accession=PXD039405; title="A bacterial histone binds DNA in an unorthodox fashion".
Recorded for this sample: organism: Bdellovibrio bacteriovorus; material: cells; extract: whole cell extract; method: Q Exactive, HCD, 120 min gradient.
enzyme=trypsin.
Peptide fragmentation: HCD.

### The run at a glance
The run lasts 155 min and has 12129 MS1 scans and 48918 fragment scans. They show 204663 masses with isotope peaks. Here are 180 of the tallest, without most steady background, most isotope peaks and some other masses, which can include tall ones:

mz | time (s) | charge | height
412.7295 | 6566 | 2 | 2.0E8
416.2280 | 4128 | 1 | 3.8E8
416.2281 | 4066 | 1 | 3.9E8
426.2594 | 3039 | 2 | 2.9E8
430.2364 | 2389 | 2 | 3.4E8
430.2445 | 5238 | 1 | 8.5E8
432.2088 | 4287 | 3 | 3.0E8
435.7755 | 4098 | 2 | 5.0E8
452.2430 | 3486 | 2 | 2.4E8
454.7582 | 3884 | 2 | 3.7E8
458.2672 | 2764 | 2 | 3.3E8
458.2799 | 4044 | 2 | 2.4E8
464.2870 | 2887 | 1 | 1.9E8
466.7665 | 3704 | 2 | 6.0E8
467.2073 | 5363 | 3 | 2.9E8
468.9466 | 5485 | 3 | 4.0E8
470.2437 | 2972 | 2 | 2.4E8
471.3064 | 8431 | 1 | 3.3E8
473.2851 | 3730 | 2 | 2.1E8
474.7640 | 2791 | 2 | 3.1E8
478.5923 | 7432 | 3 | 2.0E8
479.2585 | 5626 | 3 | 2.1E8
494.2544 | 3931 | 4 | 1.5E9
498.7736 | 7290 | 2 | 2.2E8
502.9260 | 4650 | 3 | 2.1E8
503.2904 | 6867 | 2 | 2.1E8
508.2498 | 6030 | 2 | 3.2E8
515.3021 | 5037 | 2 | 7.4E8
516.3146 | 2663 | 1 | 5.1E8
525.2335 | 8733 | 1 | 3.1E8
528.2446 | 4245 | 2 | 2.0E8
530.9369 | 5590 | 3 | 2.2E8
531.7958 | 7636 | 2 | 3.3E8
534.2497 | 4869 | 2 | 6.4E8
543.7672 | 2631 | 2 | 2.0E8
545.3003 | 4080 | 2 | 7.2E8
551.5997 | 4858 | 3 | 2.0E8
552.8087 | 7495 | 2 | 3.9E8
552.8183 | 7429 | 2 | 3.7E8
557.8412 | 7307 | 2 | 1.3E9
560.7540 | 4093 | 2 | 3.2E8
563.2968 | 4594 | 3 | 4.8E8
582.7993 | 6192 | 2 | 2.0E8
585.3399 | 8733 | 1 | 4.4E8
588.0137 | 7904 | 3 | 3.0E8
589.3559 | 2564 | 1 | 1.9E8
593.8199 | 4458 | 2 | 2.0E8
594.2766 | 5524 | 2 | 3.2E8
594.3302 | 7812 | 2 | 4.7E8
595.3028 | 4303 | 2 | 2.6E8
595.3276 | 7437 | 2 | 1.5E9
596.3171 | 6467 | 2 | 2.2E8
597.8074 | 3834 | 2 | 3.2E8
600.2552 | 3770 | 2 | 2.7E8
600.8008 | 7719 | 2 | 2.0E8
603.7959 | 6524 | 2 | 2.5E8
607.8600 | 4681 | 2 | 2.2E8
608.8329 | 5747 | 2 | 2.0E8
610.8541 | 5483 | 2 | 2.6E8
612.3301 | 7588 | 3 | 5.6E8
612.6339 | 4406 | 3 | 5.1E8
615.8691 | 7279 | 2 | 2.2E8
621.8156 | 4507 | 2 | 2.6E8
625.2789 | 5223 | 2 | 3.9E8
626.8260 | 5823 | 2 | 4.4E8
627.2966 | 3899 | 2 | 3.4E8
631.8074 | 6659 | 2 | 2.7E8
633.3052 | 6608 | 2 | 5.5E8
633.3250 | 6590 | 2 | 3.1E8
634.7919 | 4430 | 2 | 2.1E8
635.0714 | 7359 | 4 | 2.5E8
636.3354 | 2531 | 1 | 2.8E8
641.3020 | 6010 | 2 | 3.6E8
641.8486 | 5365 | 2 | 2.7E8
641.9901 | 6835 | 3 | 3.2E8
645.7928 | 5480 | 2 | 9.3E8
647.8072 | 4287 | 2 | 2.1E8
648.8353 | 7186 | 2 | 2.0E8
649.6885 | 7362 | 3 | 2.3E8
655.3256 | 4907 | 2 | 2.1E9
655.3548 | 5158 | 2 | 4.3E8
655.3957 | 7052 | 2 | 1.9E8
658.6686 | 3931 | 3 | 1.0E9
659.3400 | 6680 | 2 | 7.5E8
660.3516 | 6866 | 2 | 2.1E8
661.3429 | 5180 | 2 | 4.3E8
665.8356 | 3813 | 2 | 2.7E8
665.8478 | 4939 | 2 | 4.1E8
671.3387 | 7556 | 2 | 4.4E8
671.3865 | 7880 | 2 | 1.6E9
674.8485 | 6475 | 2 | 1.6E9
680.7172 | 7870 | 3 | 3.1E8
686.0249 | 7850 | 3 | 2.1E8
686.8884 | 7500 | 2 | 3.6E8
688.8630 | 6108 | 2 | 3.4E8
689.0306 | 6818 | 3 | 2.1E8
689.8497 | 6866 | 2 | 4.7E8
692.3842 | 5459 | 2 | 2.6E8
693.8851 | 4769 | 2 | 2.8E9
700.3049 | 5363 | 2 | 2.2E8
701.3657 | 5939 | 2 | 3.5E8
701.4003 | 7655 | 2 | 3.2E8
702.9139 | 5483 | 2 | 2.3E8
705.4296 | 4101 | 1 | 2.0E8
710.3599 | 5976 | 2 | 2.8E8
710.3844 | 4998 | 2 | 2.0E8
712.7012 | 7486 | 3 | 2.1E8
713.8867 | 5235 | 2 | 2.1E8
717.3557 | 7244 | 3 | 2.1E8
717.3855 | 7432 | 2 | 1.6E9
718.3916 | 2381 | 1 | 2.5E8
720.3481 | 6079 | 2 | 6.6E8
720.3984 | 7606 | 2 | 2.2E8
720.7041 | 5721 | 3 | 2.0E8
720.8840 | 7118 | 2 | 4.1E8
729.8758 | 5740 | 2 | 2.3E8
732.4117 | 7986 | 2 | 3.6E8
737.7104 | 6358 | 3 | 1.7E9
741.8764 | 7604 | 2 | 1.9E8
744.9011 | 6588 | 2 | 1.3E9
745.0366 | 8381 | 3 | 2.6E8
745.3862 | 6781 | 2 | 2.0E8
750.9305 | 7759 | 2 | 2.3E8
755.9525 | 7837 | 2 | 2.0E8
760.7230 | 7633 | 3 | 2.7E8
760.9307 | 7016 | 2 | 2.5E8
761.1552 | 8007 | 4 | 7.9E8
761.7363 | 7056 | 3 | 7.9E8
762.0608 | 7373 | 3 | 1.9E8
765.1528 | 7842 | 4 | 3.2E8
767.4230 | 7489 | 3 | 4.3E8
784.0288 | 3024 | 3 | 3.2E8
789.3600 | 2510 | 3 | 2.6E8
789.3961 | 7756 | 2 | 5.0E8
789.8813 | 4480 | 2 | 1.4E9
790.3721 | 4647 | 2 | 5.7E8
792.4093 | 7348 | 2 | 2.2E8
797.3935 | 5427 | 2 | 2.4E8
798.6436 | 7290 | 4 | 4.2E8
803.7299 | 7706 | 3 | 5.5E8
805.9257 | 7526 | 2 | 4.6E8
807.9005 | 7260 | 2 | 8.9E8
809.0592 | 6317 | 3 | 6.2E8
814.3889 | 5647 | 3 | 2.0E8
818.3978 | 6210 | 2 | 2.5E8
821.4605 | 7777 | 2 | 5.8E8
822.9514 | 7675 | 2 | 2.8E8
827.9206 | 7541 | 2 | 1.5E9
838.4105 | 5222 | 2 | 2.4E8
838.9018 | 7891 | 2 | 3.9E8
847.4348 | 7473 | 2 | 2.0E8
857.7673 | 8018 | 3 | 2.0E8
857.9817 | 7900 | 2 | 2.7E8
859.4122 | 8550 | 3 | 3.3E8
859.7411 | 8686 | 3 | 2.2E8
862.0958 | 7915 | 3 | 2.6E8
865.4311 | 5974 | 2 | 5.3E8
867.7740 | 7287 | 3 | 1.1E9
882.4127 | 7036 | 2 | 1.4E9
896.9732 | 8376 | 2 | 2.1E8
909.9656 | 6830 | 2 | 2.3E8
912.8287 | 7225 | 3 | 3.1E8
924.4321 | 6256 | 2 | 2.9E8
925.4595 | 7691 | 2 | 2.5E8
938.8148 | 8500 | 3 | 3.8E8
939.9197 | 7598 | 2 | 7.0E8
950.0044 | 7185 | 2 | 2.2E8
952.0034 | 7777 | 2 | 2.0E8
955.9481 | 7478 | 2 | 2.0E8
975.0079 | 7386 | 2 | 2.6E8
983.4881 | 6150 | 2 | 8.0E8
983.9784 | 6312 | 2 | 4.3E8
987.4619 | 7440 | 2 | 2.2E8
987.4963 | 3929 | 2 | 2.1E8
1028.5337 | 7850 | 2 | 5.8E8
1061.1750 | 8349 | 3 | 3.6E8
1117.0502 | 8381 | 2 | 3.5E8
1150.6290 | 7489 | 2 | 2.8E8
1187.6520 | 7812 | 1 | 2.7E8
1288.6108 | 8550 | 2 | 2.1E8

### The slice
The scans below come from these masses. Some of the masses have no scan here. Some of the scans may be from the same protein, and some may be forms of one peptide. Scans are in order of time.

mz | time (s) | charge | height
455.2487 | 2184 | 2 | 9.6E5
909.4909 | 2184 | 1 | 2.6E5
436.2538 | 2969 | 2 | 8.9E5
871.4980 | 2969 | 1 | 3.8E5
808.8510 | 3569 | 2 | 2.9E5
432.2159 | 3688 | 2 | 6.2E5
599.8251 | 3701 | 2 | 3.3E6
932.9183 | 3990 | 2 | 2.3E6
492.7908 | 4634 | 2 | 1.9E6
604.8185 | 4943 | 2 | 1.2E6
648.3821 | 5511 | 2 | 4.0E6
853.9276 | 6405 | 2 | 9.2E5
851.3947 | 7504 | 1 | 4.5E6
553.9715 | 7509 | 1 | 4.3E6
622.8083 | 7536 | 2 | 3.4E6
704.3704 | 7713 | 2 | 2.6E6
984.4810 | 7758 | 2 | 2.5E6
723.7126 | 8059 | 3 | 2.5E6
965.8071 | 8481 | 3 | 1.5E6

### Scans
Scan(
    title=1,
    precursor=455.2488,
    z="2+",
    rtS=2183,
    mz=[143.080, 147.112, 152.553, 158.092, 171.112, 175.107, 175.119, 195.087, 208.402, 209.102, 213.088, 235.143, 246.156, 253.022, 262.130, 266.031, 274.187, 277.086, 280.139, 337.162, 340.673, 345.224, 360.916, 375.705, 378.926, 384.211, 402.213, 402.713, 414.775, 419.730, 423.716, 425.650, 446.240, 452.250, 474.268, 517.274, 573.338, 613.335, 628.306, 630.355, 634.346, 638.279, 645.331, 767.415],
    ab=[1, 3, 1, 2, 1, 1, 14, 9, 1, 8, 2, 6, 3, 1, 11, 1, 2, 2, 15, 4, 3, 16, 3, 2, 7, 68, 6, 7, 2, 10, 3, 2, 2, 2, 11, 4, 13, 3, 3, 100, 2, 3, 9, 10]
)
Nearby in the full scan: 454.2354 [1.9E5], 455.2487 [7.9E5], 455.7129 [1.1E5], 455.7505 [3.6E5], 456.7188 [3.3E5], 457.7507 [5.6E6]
Candidate: AAHGVEGIR [firm]
Ion assignments: 175.119 is y1, 345.224 is y3, 474.268 is y4, 573.338 is y5, 630.355 is y6, 767.415 is y7, 384.211 is y7++, 419.730 is y8++, 143.080 is b2, 280.139 is b3, 337.162 is b4, 158.092 is y1-NH3, 613.335 is y6-NH3, 262.130 is b3-H2O, 446.240 is parent-H2O++, 171.112 is internal GI, 195.087 is internal HG, 209.102 is internal AH

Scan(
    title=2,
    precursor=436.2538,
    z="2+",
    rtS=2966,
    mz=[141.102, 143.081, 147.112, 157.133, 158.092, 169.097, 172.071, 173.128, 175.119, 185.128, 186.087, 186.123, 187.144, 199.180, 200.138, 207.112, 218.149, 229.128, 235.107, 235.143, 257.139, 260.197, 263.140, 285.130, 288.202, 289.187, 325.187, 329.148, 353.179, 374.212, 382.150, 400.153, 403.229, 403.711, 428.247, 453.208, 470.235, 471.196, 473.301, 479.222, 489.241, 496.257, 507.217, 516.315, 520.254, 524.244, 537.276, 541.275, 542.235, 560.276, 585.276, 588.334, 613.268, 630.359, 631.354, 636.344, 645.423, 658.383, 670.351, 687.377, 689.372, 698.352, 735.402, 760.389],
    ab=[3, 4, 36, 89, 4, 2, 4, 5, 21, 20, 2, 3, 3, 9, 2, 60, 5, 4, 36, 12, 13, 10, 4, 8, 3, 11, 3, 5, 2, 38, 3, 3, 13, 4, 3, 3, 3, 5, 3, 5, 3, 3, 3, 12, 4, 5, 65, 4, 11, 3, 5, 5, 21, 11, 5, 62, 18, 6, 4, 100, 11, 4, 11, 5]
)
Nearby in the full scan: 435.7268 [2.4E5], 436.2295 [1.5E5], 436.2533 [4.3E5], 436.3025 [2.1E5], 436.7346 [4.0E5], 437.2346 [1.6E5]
Candidate: ALGNLNAAK [firm]
Ion assignments: 147.112 is y1, 218.149 is y2, 289.187 is y3, 403.229 is y4, 516.315 is y5, 630.359 is y6, 687.377 is y7, 185.128 is b2, 200.138 is y2-H2O, 670.351 is y7-NH3, 636.344 is b7-H2O, 157.133 is a2, 143.081 is internal AA, 158.092 is internal NA-CO, 172.071 is internal GN, 186.087 is internal NA

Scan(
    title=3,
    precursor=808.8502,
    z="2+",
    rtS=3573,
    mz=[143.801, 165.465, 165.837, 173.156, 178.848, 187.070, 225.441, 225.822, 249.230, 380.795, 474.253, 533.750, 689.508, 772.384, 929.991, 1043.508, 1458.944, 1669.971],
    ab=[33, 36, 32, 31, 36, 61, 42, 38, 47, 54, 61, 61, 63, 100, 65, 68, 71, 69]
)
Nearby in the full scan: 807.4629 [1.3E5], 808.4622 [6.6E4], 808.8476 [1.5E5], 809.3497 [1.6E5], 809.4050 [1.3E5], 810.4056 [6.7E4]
Candidate: GEEEEAEAADNPDLK [tentative]
Ion assignments: 772.384 is y7, 1043.508 is y10, 187.070 is b2

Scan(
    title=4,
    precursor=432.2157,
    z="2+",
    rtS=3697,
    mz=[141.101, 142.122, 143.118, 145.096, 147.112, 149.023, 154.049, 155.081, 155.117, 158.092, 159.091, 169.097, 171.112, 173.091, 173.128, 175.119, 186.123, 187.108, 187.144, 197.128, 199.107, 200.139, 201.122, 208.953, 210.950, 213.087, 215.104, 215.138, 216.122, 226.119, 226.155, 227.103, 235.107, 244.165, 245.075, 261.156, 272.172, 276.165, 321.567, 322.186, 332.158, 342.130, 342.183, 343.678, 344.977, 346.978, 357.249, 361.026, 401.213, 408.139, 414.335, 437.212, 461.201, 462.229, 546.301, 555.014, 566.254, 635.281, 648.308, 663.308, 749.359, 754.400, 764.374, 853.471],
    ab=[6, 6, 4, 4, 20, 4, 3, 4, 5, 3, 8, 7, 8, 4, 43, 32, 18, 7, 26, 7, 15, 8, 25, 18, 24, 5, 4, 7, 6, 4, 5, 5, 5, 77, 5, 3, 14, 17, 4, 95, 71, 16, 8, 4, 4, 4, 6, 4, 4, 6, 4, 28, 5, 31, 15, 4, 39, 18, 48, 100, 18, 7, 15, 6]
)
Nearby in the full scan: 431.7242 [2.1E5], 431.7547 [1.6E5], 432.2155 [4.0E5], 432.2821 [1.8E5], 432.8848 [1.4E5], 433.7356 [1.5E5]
Candidate: VTPEDFR [firm]
Ion assignments: 175.119 is y1, 322.186 is y2, 437.212 is y3, 566.254 is y4, 663.308 is y5, 332.158 is y5++, 201.122 is b2, 158.092 is y1-NH3, 173.128 is a2, 171.112 is internal TP-CO, 199.107 is internal TP, 227.103 is internal PE, 245.075 is internal ED, 342.130 is internal PED

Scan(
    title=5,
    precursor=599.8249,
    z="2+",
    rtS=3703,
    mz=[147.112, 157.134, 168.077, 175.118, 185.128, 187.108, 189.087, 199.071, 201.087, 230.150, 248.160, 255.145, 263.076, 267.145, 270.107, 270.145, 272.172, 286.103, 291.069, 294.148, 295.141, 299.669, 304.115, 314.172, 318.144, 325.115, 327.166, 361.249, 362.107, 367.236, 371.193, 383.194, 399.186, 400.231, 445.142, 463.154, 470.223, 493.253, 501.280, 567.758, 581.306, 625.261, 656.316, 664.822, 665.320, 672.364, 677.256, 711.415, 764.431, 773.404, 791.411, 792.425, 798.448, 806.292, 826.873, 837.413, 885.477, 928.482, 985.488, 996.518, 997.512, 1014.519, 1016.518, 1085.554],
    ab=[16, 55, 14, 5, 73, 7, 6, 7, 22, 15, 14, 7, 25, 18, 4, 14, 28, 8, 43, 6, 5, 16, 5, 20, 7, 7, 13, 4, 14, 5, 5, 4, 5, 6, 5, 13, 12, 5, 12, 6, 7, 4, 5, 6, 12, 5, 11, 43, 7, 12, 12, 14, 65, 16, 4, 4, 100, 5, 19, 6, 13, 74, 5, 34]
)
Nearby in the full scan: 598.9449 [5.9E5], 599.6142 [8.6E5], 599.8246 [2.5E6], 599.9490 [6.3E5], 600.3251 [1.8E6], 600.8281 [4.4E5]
Candidate: LAESSLPTQPR [firm]
Ion assignments: 175.118 is y1, 272.172 is y2, 400.231 is y3, 501.280 is y4, 299.669 is y5++, 711.415 is y6, 798.448 is y7, 885.477 is y8, 1014.519 is y9, 1085.554 is y10, 185.128 is b2, 314.172 is b3, 255.145 is y2-NH3, 581.306 is y5-NH3, 996.518 is y9-H2O, 383.194 is b4-H2O, 470.223 is b5-H2O, 157.134 is a2, 201.087 is internal AE, 286.103 is internal ESS-H2O, 304.115 is internal ESS, 327.166 is internal PTQ

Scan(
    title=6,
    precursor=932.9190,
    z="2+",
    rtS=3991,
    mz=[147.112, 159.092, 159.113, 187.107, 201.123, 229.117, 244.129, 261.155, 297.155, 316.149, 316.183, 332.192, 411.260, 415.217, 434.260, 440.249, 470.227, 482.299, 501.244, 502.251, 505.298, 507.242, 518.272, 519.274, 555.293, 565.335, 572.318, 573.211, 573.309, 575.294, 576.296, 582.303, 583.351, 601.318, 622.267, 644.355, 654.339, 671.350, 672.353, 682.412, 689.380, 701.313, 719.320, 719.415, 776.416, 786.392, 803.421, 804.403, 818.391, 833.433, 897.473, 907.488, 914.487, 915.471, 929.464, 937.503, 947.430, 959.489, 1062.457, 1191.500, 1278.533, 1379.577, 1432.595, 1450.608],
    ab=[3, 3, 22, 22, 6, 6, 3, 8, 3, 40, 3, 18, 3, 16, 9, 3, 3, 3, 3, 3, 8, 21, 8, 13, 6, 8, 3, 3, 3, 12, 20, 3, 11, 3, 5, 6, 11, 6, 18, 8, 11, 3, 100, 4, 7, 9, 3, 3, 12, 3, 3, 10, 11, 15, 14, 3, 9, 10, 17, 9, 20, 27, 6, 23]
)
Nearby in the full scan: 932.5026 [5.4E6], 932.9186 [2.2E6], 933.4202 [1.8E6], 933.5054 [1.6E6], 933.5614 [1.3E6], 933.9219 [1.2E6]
Candidate: SVEVATSEDEVPDSSGEK [firm]
Ion assignments: 147.112 is y1, 507.242 is y5, 622.267 is y6, 719.320 is y7, 818.391 is y8, 947.430 is y9, 1062.457 is y10, 1191.500 is y11, 1278.533 is y12, 1379.577 is y13, 1450.608 is y14, 187.107 is b2, 316.149 is b3, 415.217 is b4, 701.313 is y7-H2O, 1432.595 is y14-H2O, 159.113 is a2, 201.123 is internal VE-CO, 229.117 is internal VE, 573.211 is internal PDSSGE

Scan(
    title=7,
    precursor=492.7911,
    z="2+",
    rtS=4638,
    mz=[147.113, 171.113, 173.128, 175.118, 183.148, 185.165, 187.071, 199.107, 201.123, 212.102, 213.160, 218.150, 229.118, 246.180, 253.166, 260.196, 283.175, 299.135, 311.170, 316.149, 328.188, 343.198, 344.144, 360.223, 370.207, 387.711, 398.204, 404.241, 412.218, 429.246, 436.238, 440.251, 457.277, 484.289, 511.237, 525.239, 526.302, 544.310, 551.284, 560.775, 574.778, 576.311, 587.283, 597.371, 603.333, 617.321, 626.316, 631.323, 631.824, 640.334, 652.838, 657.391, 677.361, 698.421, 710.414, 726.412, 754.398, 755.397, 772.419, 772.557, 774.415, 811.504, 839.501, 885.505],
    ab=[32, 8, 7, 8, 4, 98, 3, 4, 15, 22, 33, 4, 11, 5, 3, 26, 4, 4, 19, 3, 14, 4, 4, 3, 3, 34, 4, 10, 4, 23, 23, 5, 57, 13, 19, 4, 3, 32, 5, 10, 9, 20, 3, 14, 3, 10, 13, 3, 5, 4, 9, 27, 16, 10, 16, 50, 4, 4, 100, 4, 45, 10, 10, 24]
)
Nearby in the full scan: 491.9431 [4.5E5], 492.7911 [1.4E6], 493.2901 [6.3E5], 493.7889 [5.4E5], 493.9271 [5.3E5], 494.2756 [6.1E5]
Candidate: VLDLSPNVK [firm]
Ion assignments: 147.113 is y1, 246.180 is y2, 360.223 is y3, 457.277 is y4, 544.310 is y5, 657.391 is y6, 772.419 is y7, 885.505 is y8, 213.160 is b2, 328.188 is b3, 343.198 is y3-NH3, 440.251 is y4-NH3, 526.302 is y5-H2O, 755.397 is y7-NH3, 185.165 is a2, 173.128 is internal LS-CO, 201.123 is internal LS, 212.102 is internal PN, 229.118 is internal LD, 299.135 is internal SPN, 311.170 is internal PNV, 316.149 is internal DLS, 398.204 is internal SPNV, 412.218 is internal LSPN
Apparently also in the isolation window: LVPTFPNAK/2 at m/z 493.79, with 218.150 is y2, 429.246 is y4, 576.311 is y5, 677.361 is y6, 774.415 is y7

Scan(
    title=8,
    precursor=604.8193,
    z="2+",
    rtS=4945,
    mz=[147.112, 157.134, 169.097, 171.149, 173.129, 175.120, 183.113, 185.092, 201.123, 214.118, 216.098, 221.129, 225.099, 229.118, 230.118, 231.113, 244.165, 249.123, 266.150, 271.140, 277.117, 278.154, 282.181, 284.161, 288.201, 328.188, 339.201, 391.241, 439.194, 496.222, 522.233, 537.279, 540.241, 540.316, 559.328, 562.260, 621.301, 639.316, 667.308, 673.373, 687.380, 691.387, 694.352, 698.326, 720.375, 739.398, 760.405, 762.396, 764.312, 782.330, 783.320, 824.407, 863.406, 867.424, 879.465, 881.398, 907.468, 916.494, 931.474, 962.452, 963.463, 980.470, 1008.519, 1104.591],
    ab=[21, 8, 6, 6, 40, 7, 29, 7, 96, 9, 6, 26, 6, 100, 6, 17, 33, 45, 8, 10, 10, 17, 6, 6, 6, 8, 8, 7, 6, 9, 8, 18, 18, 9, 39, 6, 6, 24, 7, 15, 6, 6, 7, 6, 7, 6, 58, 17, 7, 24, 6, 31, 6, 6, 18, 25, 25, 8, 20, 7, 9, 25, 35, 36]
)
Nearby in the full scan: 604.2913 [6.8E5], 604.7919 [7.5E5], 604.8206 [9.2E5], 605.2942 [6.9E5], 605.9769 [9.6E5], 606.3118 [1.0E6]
Candidate: VTTFSNPALMK [firm]
Ion assignments: 147.112 is y1, 278.154 is y2, 391.241 is y3, 559.328 is y5, 673.373 is y6, 760.405 is y7, 907.468 is y8, 1008.519 is y9, 201.123 is b2, 931.474 is b9, 183.113 is b2-H2O, 284.161 is b3-H2O, 173.129 is a2, 282.181 is internal PAL

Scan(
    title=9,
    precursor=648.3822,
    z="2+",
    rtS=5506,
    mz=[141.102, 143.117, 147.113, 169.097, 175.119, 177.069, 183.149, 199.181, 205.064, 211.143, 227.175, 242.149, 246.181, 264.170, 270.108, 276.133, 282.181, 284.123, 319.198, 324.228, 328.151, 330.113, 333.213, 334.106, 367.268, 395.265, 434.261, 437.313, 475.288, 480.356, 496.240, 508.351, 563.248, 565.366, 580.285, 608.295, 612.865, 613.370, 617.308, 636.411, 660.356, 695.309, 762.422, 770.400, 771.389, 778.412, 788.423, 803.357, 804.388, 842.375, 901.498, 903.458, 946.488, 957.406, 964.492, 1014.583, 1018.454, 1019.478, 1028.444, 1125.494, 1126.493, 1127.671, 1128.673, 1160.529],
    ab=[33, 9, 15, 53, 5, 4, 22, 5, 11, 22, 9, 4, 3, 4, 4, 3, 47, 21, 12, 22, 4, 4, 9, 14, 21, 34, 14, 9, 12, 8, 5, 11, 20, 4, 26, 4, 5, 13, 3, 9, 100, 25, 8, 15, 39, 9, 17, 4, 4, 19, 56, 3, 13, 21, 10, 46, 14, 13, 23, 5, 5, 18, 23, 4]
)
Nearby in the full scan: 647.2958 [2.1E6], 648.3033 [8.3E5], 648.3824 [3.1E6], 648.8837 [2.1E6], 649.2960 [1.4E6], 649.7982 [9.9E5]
Candidate: APLLLQPETSVK [firm]
Ion assignments: 147.113 is y1, 246.181 is y2, 333.213 is y3, 434.261 is y4, 660.356 is y6, 788.423 is y7, 901.498 is y8, 1014.583 is y9, 1127.671 is y10, 612.865 is y11++, 169.097 is b2, 282.181 is b3, 395.265 is b4, 508.351 is b5, 636.411 is b6, 770.400 is y7-H2O, 771.389 is y7-NH3, 264.170 is b3-H2O, 141.102 is a2, 367.268 is a4, 480.356 is a5, 183.149 is internal PL-CO, 199.181 is internal LL-CO, 211.143 is internal PL, 227.175 is internal LL, 242.149 is internal LQ, 324.228 is internal PLL, 328.151 is internal PET, 437.313 is internal PLLL, 1128.673 is y10 isotope

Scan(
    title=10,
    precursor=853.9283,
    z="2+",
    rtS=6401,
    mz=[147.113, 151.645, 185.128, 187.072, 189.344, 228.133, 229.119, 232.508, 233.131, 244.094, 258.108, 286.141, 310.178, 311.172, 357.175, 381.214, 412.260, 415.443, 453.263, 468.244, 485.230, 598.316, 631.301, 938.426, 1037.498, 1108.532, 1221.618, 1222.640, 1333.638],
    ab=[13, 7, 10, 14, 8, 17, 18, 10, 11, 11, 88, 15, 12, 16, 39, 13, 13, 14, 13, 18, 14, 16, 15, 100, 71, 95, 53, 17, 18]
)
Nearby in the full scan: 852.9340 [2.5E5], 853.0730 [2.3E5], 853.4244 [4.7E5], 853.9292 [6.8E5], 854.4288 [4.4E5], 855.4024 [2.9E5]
Candidate: AGEVQLAVGSYYSAYK selected as M+1 [firm]
Ion assignments: 147.113 is y1, 310.178 is y2, 381.214 is y3, 468.244 is y4, 631.301 is y5, 938.426 is y8, 1037.498 is y9, 1108.532 is y10, 1221.618 is y11, 258.108 is b3, 357.175 is b4, 485.230 is b5, 598.316 is b6, 185.128 is internal LA, 187.072 is internal GE, 228.133 is internal VQ, 229.119 is internal EV, 286.141 is internal GEV

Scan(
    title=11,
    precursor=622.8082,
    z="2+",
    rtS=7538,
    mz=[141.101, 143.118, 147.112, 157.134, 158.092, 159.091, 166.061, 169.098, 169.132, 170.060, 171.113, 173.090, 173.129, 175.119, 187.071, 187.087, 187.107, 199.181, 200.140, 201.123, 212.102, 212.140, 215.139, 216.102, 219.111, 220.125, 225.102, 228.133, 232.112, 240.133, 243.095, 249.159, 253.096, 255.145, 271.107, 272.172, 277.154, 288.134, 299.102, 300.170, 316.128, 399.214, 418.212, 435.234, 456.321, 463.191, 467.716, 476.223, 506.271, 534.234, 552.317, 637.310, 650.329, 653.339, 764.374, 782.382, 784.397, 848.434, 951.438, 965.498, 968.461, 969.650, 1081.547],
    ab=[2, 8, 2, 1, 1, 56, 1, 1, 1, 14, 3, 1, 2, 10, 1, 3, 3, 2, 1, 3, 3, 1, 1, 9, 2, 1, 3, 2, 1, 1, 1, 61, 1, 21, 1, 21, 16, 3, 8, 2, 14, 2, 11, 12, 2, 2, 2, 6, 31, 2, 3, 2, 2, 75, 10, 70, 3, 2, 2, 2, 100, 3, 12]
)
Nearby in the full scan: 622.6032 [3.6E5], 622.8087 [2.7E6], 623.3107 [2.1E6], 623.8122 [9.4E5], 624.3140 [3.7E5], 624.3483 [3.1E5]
Candidate: YLWEFAYPR [firm]
Ion assignments: 175.119 is y1, 272.172 is y2, 435.234 is y3, 506.271 is y4, 653.339 is y5, 782.382 is y6, 968.461 is y7, 1081.547 is y8, 277.154 is b2, 158.092 is y1-NH3, 255.145 is y2-NH3, 418.212 is y3-NH3, 764.374 is y6-H2O, 951.438 is y7-NH3, 476.223 is y7-NH3++, 249.159 is a2, 219.111 is internal FA, 288.134 is internal WE-CO, 300.170 is internal LW, 316.128 is internal WE, 534.234 is internal WEFA, 159.091 is Imm-W

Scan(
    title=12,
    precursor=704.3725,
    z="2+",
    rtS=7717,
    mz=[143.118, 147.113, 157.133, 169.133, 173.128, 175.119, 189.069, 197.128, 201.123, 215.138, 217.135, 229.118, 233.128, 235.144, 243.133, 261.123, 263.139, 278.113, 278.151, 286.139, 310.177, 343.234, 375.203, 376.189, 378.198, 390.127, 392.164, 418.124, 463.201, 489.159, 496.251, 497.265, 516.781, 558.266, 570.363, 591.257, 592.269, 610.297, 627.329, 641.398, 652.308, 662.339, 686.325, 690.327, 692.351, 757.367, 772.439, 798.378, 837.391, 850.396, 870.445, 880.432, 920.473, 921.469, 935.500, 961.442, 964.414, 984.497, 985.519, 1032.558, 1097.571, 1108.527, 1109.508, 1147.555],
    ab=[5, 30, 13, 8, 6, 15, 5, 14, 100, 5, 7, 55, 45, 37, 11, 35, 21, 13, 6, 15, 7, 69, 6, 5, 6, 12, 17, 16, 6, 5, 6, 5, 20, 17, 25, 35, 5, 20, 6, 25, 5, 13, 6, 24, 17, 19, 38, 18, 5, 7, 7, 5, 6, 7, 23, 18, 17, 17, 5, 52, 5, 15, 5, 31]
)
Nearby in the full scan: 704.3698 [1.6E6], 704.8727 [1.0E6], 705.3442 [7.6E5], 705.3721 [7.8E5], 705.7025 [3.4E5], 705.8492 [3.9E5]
Candidate: DLFPYMAGAVPVK [firm]
Ion assignments: 147.113 is y1, 343.234 is y3, 570.363 is y6, 641.398 is y7, 772.439 is y8, 935.500 is y9, 1032.558 is y10, 516.781 is y10++, 229.118 is b2, 376.189 is b3, 201.123 is a2, 392.164 is internal PYM, 463.201 is internal PYMA, 591.257 is internal PYMAGA
Apparently also in the isolation window: VYYNLFNWYK/2 at m/z 705.35, with 263.139 is b2, 310.177 is y2, 610.297 is y4, 757.367 is y5, 870.445 is y6, 984.497 is y7, 1147.555 is y8

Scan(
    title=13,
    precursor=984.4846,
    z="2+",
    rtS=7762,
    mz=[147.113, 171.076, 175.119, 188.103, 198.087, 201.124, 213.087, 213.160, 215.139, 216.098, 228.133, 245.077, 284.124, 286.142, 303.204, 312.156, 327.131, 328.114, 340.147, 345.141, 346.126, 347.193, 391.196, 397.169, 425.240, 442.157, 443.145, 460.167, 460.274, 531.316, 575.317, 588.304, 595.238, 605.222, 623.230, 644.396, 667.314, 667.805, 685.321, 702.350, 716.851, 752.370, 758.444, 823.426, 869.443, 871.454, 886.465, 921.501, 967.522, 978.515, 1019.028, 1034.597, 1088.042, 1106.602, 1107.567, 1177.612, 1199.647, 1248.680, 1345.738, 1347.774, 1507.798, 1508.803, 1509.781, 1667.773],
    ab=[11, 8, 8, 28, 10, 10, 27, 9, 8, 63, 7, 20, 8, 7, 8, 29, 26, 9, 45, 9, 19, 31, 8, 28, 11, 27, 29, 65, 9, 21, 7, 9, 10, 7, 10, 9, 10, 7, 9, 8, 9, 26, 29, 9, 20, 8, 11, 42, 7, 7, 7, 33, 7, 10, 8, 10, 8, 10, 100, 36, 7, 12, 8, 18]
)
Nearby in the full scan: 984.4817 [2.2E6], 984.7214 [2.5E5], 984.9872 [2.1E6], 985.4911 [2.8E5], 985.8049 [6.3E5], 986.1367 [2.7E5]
Candidate: NTEDYPDVIYNLAIAEK [firm]
Ion assignments: 147.113 is y1, 347.193 is y3, 460.274 is y4, 531.316 is y5, 644.396 is y6, 758.444 is y7, 921.501 is y8, 1034.597 is y9, 1248.680 is y11, 1345.738 is y12, 1508.803 is y13, 216.098 is b2, 345.141 is b3, 460.167 is b4, 623.230 is b5, 198.087 is b2-H2O, 327.131 is b3-H2O, 328.114 is b3-NH3, 442.157 is b4-H2O, 443.145 is b4-NH3, 605.222 is b5-H2O, 188.103 is a2, 595.238 is a5, 213.087 is internal PD, 213.160 is internal VI, 228.133 is internal NL, 245.077 is internal ED, 312.156 is internal PDV, 346.126 is internal TED, 391.196 is internal IYN, 425.240 is internal PDVI, 588.304 is internal PDVIY, 702.350 is internal PDVIYN

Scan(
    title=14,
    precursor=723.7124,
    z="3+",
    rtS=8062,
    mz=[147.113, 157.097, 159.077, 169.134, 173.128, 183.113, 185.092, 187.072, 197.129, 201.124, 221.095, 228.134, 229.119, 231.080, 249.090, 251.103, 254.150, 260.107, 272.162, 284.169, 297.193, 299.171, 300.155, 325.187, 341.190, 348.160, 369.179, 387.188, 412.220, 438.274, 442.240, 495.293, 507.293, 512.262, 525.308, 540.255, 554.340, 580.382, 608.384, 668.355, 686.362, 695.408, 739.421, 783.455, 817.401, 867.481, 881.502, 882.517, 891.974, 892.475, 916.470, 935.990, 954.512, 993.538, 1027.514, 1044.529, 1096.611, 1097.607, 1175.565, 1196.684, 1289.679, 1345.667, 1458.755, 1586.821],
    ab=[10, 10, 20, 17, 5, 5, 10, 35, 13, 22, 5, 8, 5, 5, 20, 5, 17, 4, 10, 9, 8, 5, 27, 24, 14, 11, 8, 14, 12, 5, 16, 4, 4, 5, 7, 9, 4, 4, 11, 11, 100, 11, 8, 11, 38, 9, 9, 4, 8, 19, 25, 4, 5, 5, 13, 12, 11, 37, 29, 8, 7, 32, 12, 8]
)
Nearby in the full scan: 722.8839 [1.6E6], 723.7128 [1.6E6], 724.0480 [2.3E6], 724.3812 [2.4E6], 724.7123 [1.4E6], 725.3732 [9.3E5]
Candidate: DAISPVGALGLMQVMPFTGHK [firm]
Ion assignments: 147.113 is y1, 284.169 is y2, 341.190 is y3, 442.240 is y4, 686.362 is y6, 817.401 is y7, 916.470 is y8, 1044.529 is y9, 1175.565 is y10, 1345.667 is y12, 1458.755 is y13, 1586.821 is y15, 891.974 is y17++, 187.072 is b2, 300.155 is b3, 387.188 is b4, 668.355 is y6-H2O, 369.179 is b4-H2O, 159.077 is a2, 272.162 is a3, 157.097 is internal VG, 169.134 is internal PV-CO, 173.128 is internal IS-CO, 183.113 is internal IS-H2O, 185.092 is internal SP, 197.129 is internal PV, 201.124 is internal IS, 228.134 is internal QV, 254.150 is internal PVG, 260.107 is internal MQ, 299.171 is internal GALG, 325.187 is internal PVGA, 438.274 is internal PVGAL, 495.293 is internal PVGALG, 540.255 is internal PFTGH

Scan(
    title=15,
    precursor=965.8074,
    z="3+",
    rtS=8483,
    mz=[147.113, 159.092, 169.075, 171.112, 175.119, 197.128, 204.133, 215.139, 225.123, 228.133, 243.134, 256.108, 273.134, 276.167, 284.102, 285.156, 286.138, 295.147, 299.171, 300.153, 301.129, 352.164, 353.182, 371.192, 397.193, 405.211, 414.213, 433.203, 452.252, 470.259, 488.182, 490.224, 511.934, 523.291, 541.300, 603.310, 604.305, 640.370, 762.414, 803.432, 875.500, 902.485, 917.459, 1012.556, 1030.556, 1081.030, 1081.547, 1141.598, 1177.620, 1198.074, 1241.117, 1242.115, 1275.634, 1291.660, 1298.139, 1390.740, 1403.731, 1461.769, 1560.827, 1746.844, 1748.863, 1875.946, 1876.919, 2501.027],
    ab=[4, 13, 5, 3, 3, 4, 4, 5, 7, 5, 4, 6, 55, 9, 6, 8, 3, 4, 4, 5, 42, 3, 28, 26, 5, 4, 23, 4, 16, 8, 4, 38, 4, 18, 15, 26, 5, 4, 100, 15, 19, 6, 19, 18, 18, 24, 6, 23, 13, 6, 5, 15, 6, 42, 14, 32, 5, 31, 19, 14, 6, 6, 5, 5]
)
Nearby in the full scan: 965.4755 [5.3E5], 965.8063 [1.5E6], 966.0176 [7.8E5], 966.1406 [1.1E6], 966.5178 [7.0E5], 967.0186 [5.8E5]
Candidate: NWLSSFGN[Deamidated]LETDEFIEHIPFLETR [fair]; or NWLSSFGNLETDEFIEHIPFLETR selected as M+1 [speculative]
The 1 Da shift has two readings: isotope or deamidation.
Ion assignments for the leading candidate: 175.119 is y1, 276.167 is y2, 405.211 is y3, 762.414 is y6, 875.500 is y7, 1012.556 is y8, 1141.598 is y9, 1081.030 is y18++, 1198.074 is y20++, 1298.139 is y22++, 301.129 is b2, 414.213 is b3, 284.102 is b2-NH3, 273.134 is a2, 215.139 is internal LE-CO, 225.123 is internal LE-H2O, 243.134 is internal LE, 286.138 is internal GN[Deamidated]L, 159.092 is Imm-W

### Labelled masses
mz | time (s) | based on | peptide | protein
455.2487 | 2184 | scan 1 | AAHGVEGIR | Soluble lytic murein transglycosylase (Q6MJQ8)
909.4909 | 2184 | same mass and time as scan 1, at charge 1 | AAHGVEGIR | Soluble lytic murein transglycosylase (Q6MJQ8)
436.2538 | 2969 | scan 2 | ALGNLNAAK | Soluble lytic murein transglycosylase (Q6MJQ8)
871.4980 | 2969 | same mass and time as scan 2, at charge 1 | ALGNLNAAK | Soluble lytic murein transglycosylase (Q6MJQ8)
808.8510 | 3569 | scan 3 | GEEEEAEAADNPDLK (uncertain) | Soluble lytic murein transglycosylase (Q6MJQ8), if the peptide is right
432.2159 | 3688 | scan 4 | VTPEDFR | Soluble lytic murein transglycosylase (Q6MJQ8)
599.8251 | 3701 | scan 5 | LAESSLPTQPR | Soluble lytic murein transglycosylase (Q6MJQ8)
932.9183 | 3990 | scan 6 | SVEVATSEDEVPDSSGEK | Soluble lytic murein transglycosylase (Q6MJQ8)
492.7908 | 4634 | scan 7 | VLDLSPNVK | Soluble lytic murein transglycosylase (Q6MJQ8)
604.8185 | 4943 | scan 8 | VTTFSNPALMK | Soluble lytic murein transglycosylase (Q6MJQ8)
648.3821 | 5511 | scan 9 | APLLLQPETSVK | Soluble lytic murein transglycosylase (Q6MJQ8)
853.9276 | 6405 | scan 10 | AGEVQLAVGSYYSAYK selected as M+1 | Soluble lytic murein transglycosylase (Q6MJQ8)
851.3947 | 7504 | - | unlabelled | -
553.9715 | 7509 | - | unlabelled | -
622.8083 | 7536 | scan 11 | YLWEFAYPR | Soluble lytic murein transglycosylase (Q6MJQ8)
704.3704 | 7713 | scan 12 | DLFPYMAGAVPVK | Soluble lytic murein transglycosylase (Q6MJQ8)
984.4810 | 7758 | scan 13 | NTEDYPDVIYNLAIAEK | Soluble lytic murein transglycosylase (Q6MJQ8)
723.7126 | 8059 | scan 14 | DAISPVGALGLMQVMPFTGHK | Soluble lytic murein transglycosylase (Q6MJQ8)
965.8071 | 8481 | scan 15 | NWLSSFGN[Deamidated]LETDEFIEHIPFLETR (uncertain) | Soluble lytic murein transglycosylase (Q6MJQ8)

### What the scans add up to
- Scans 1, 2, 4, 5, 6, 7, 8, 9, 10, 11, 12, 13, 14 and 15: 14 peptides of Soluble lytic murein transglycosylase (Bd2711, Q6MJQ8). These scans cover residues 87-95, 130-146, 192-198, 277-292, 360-368, 435-445, 502-530, 593-610, 643-663, 675-686, 719-742 and 764-776 of its 790 residues. Scan 3 may belong here too.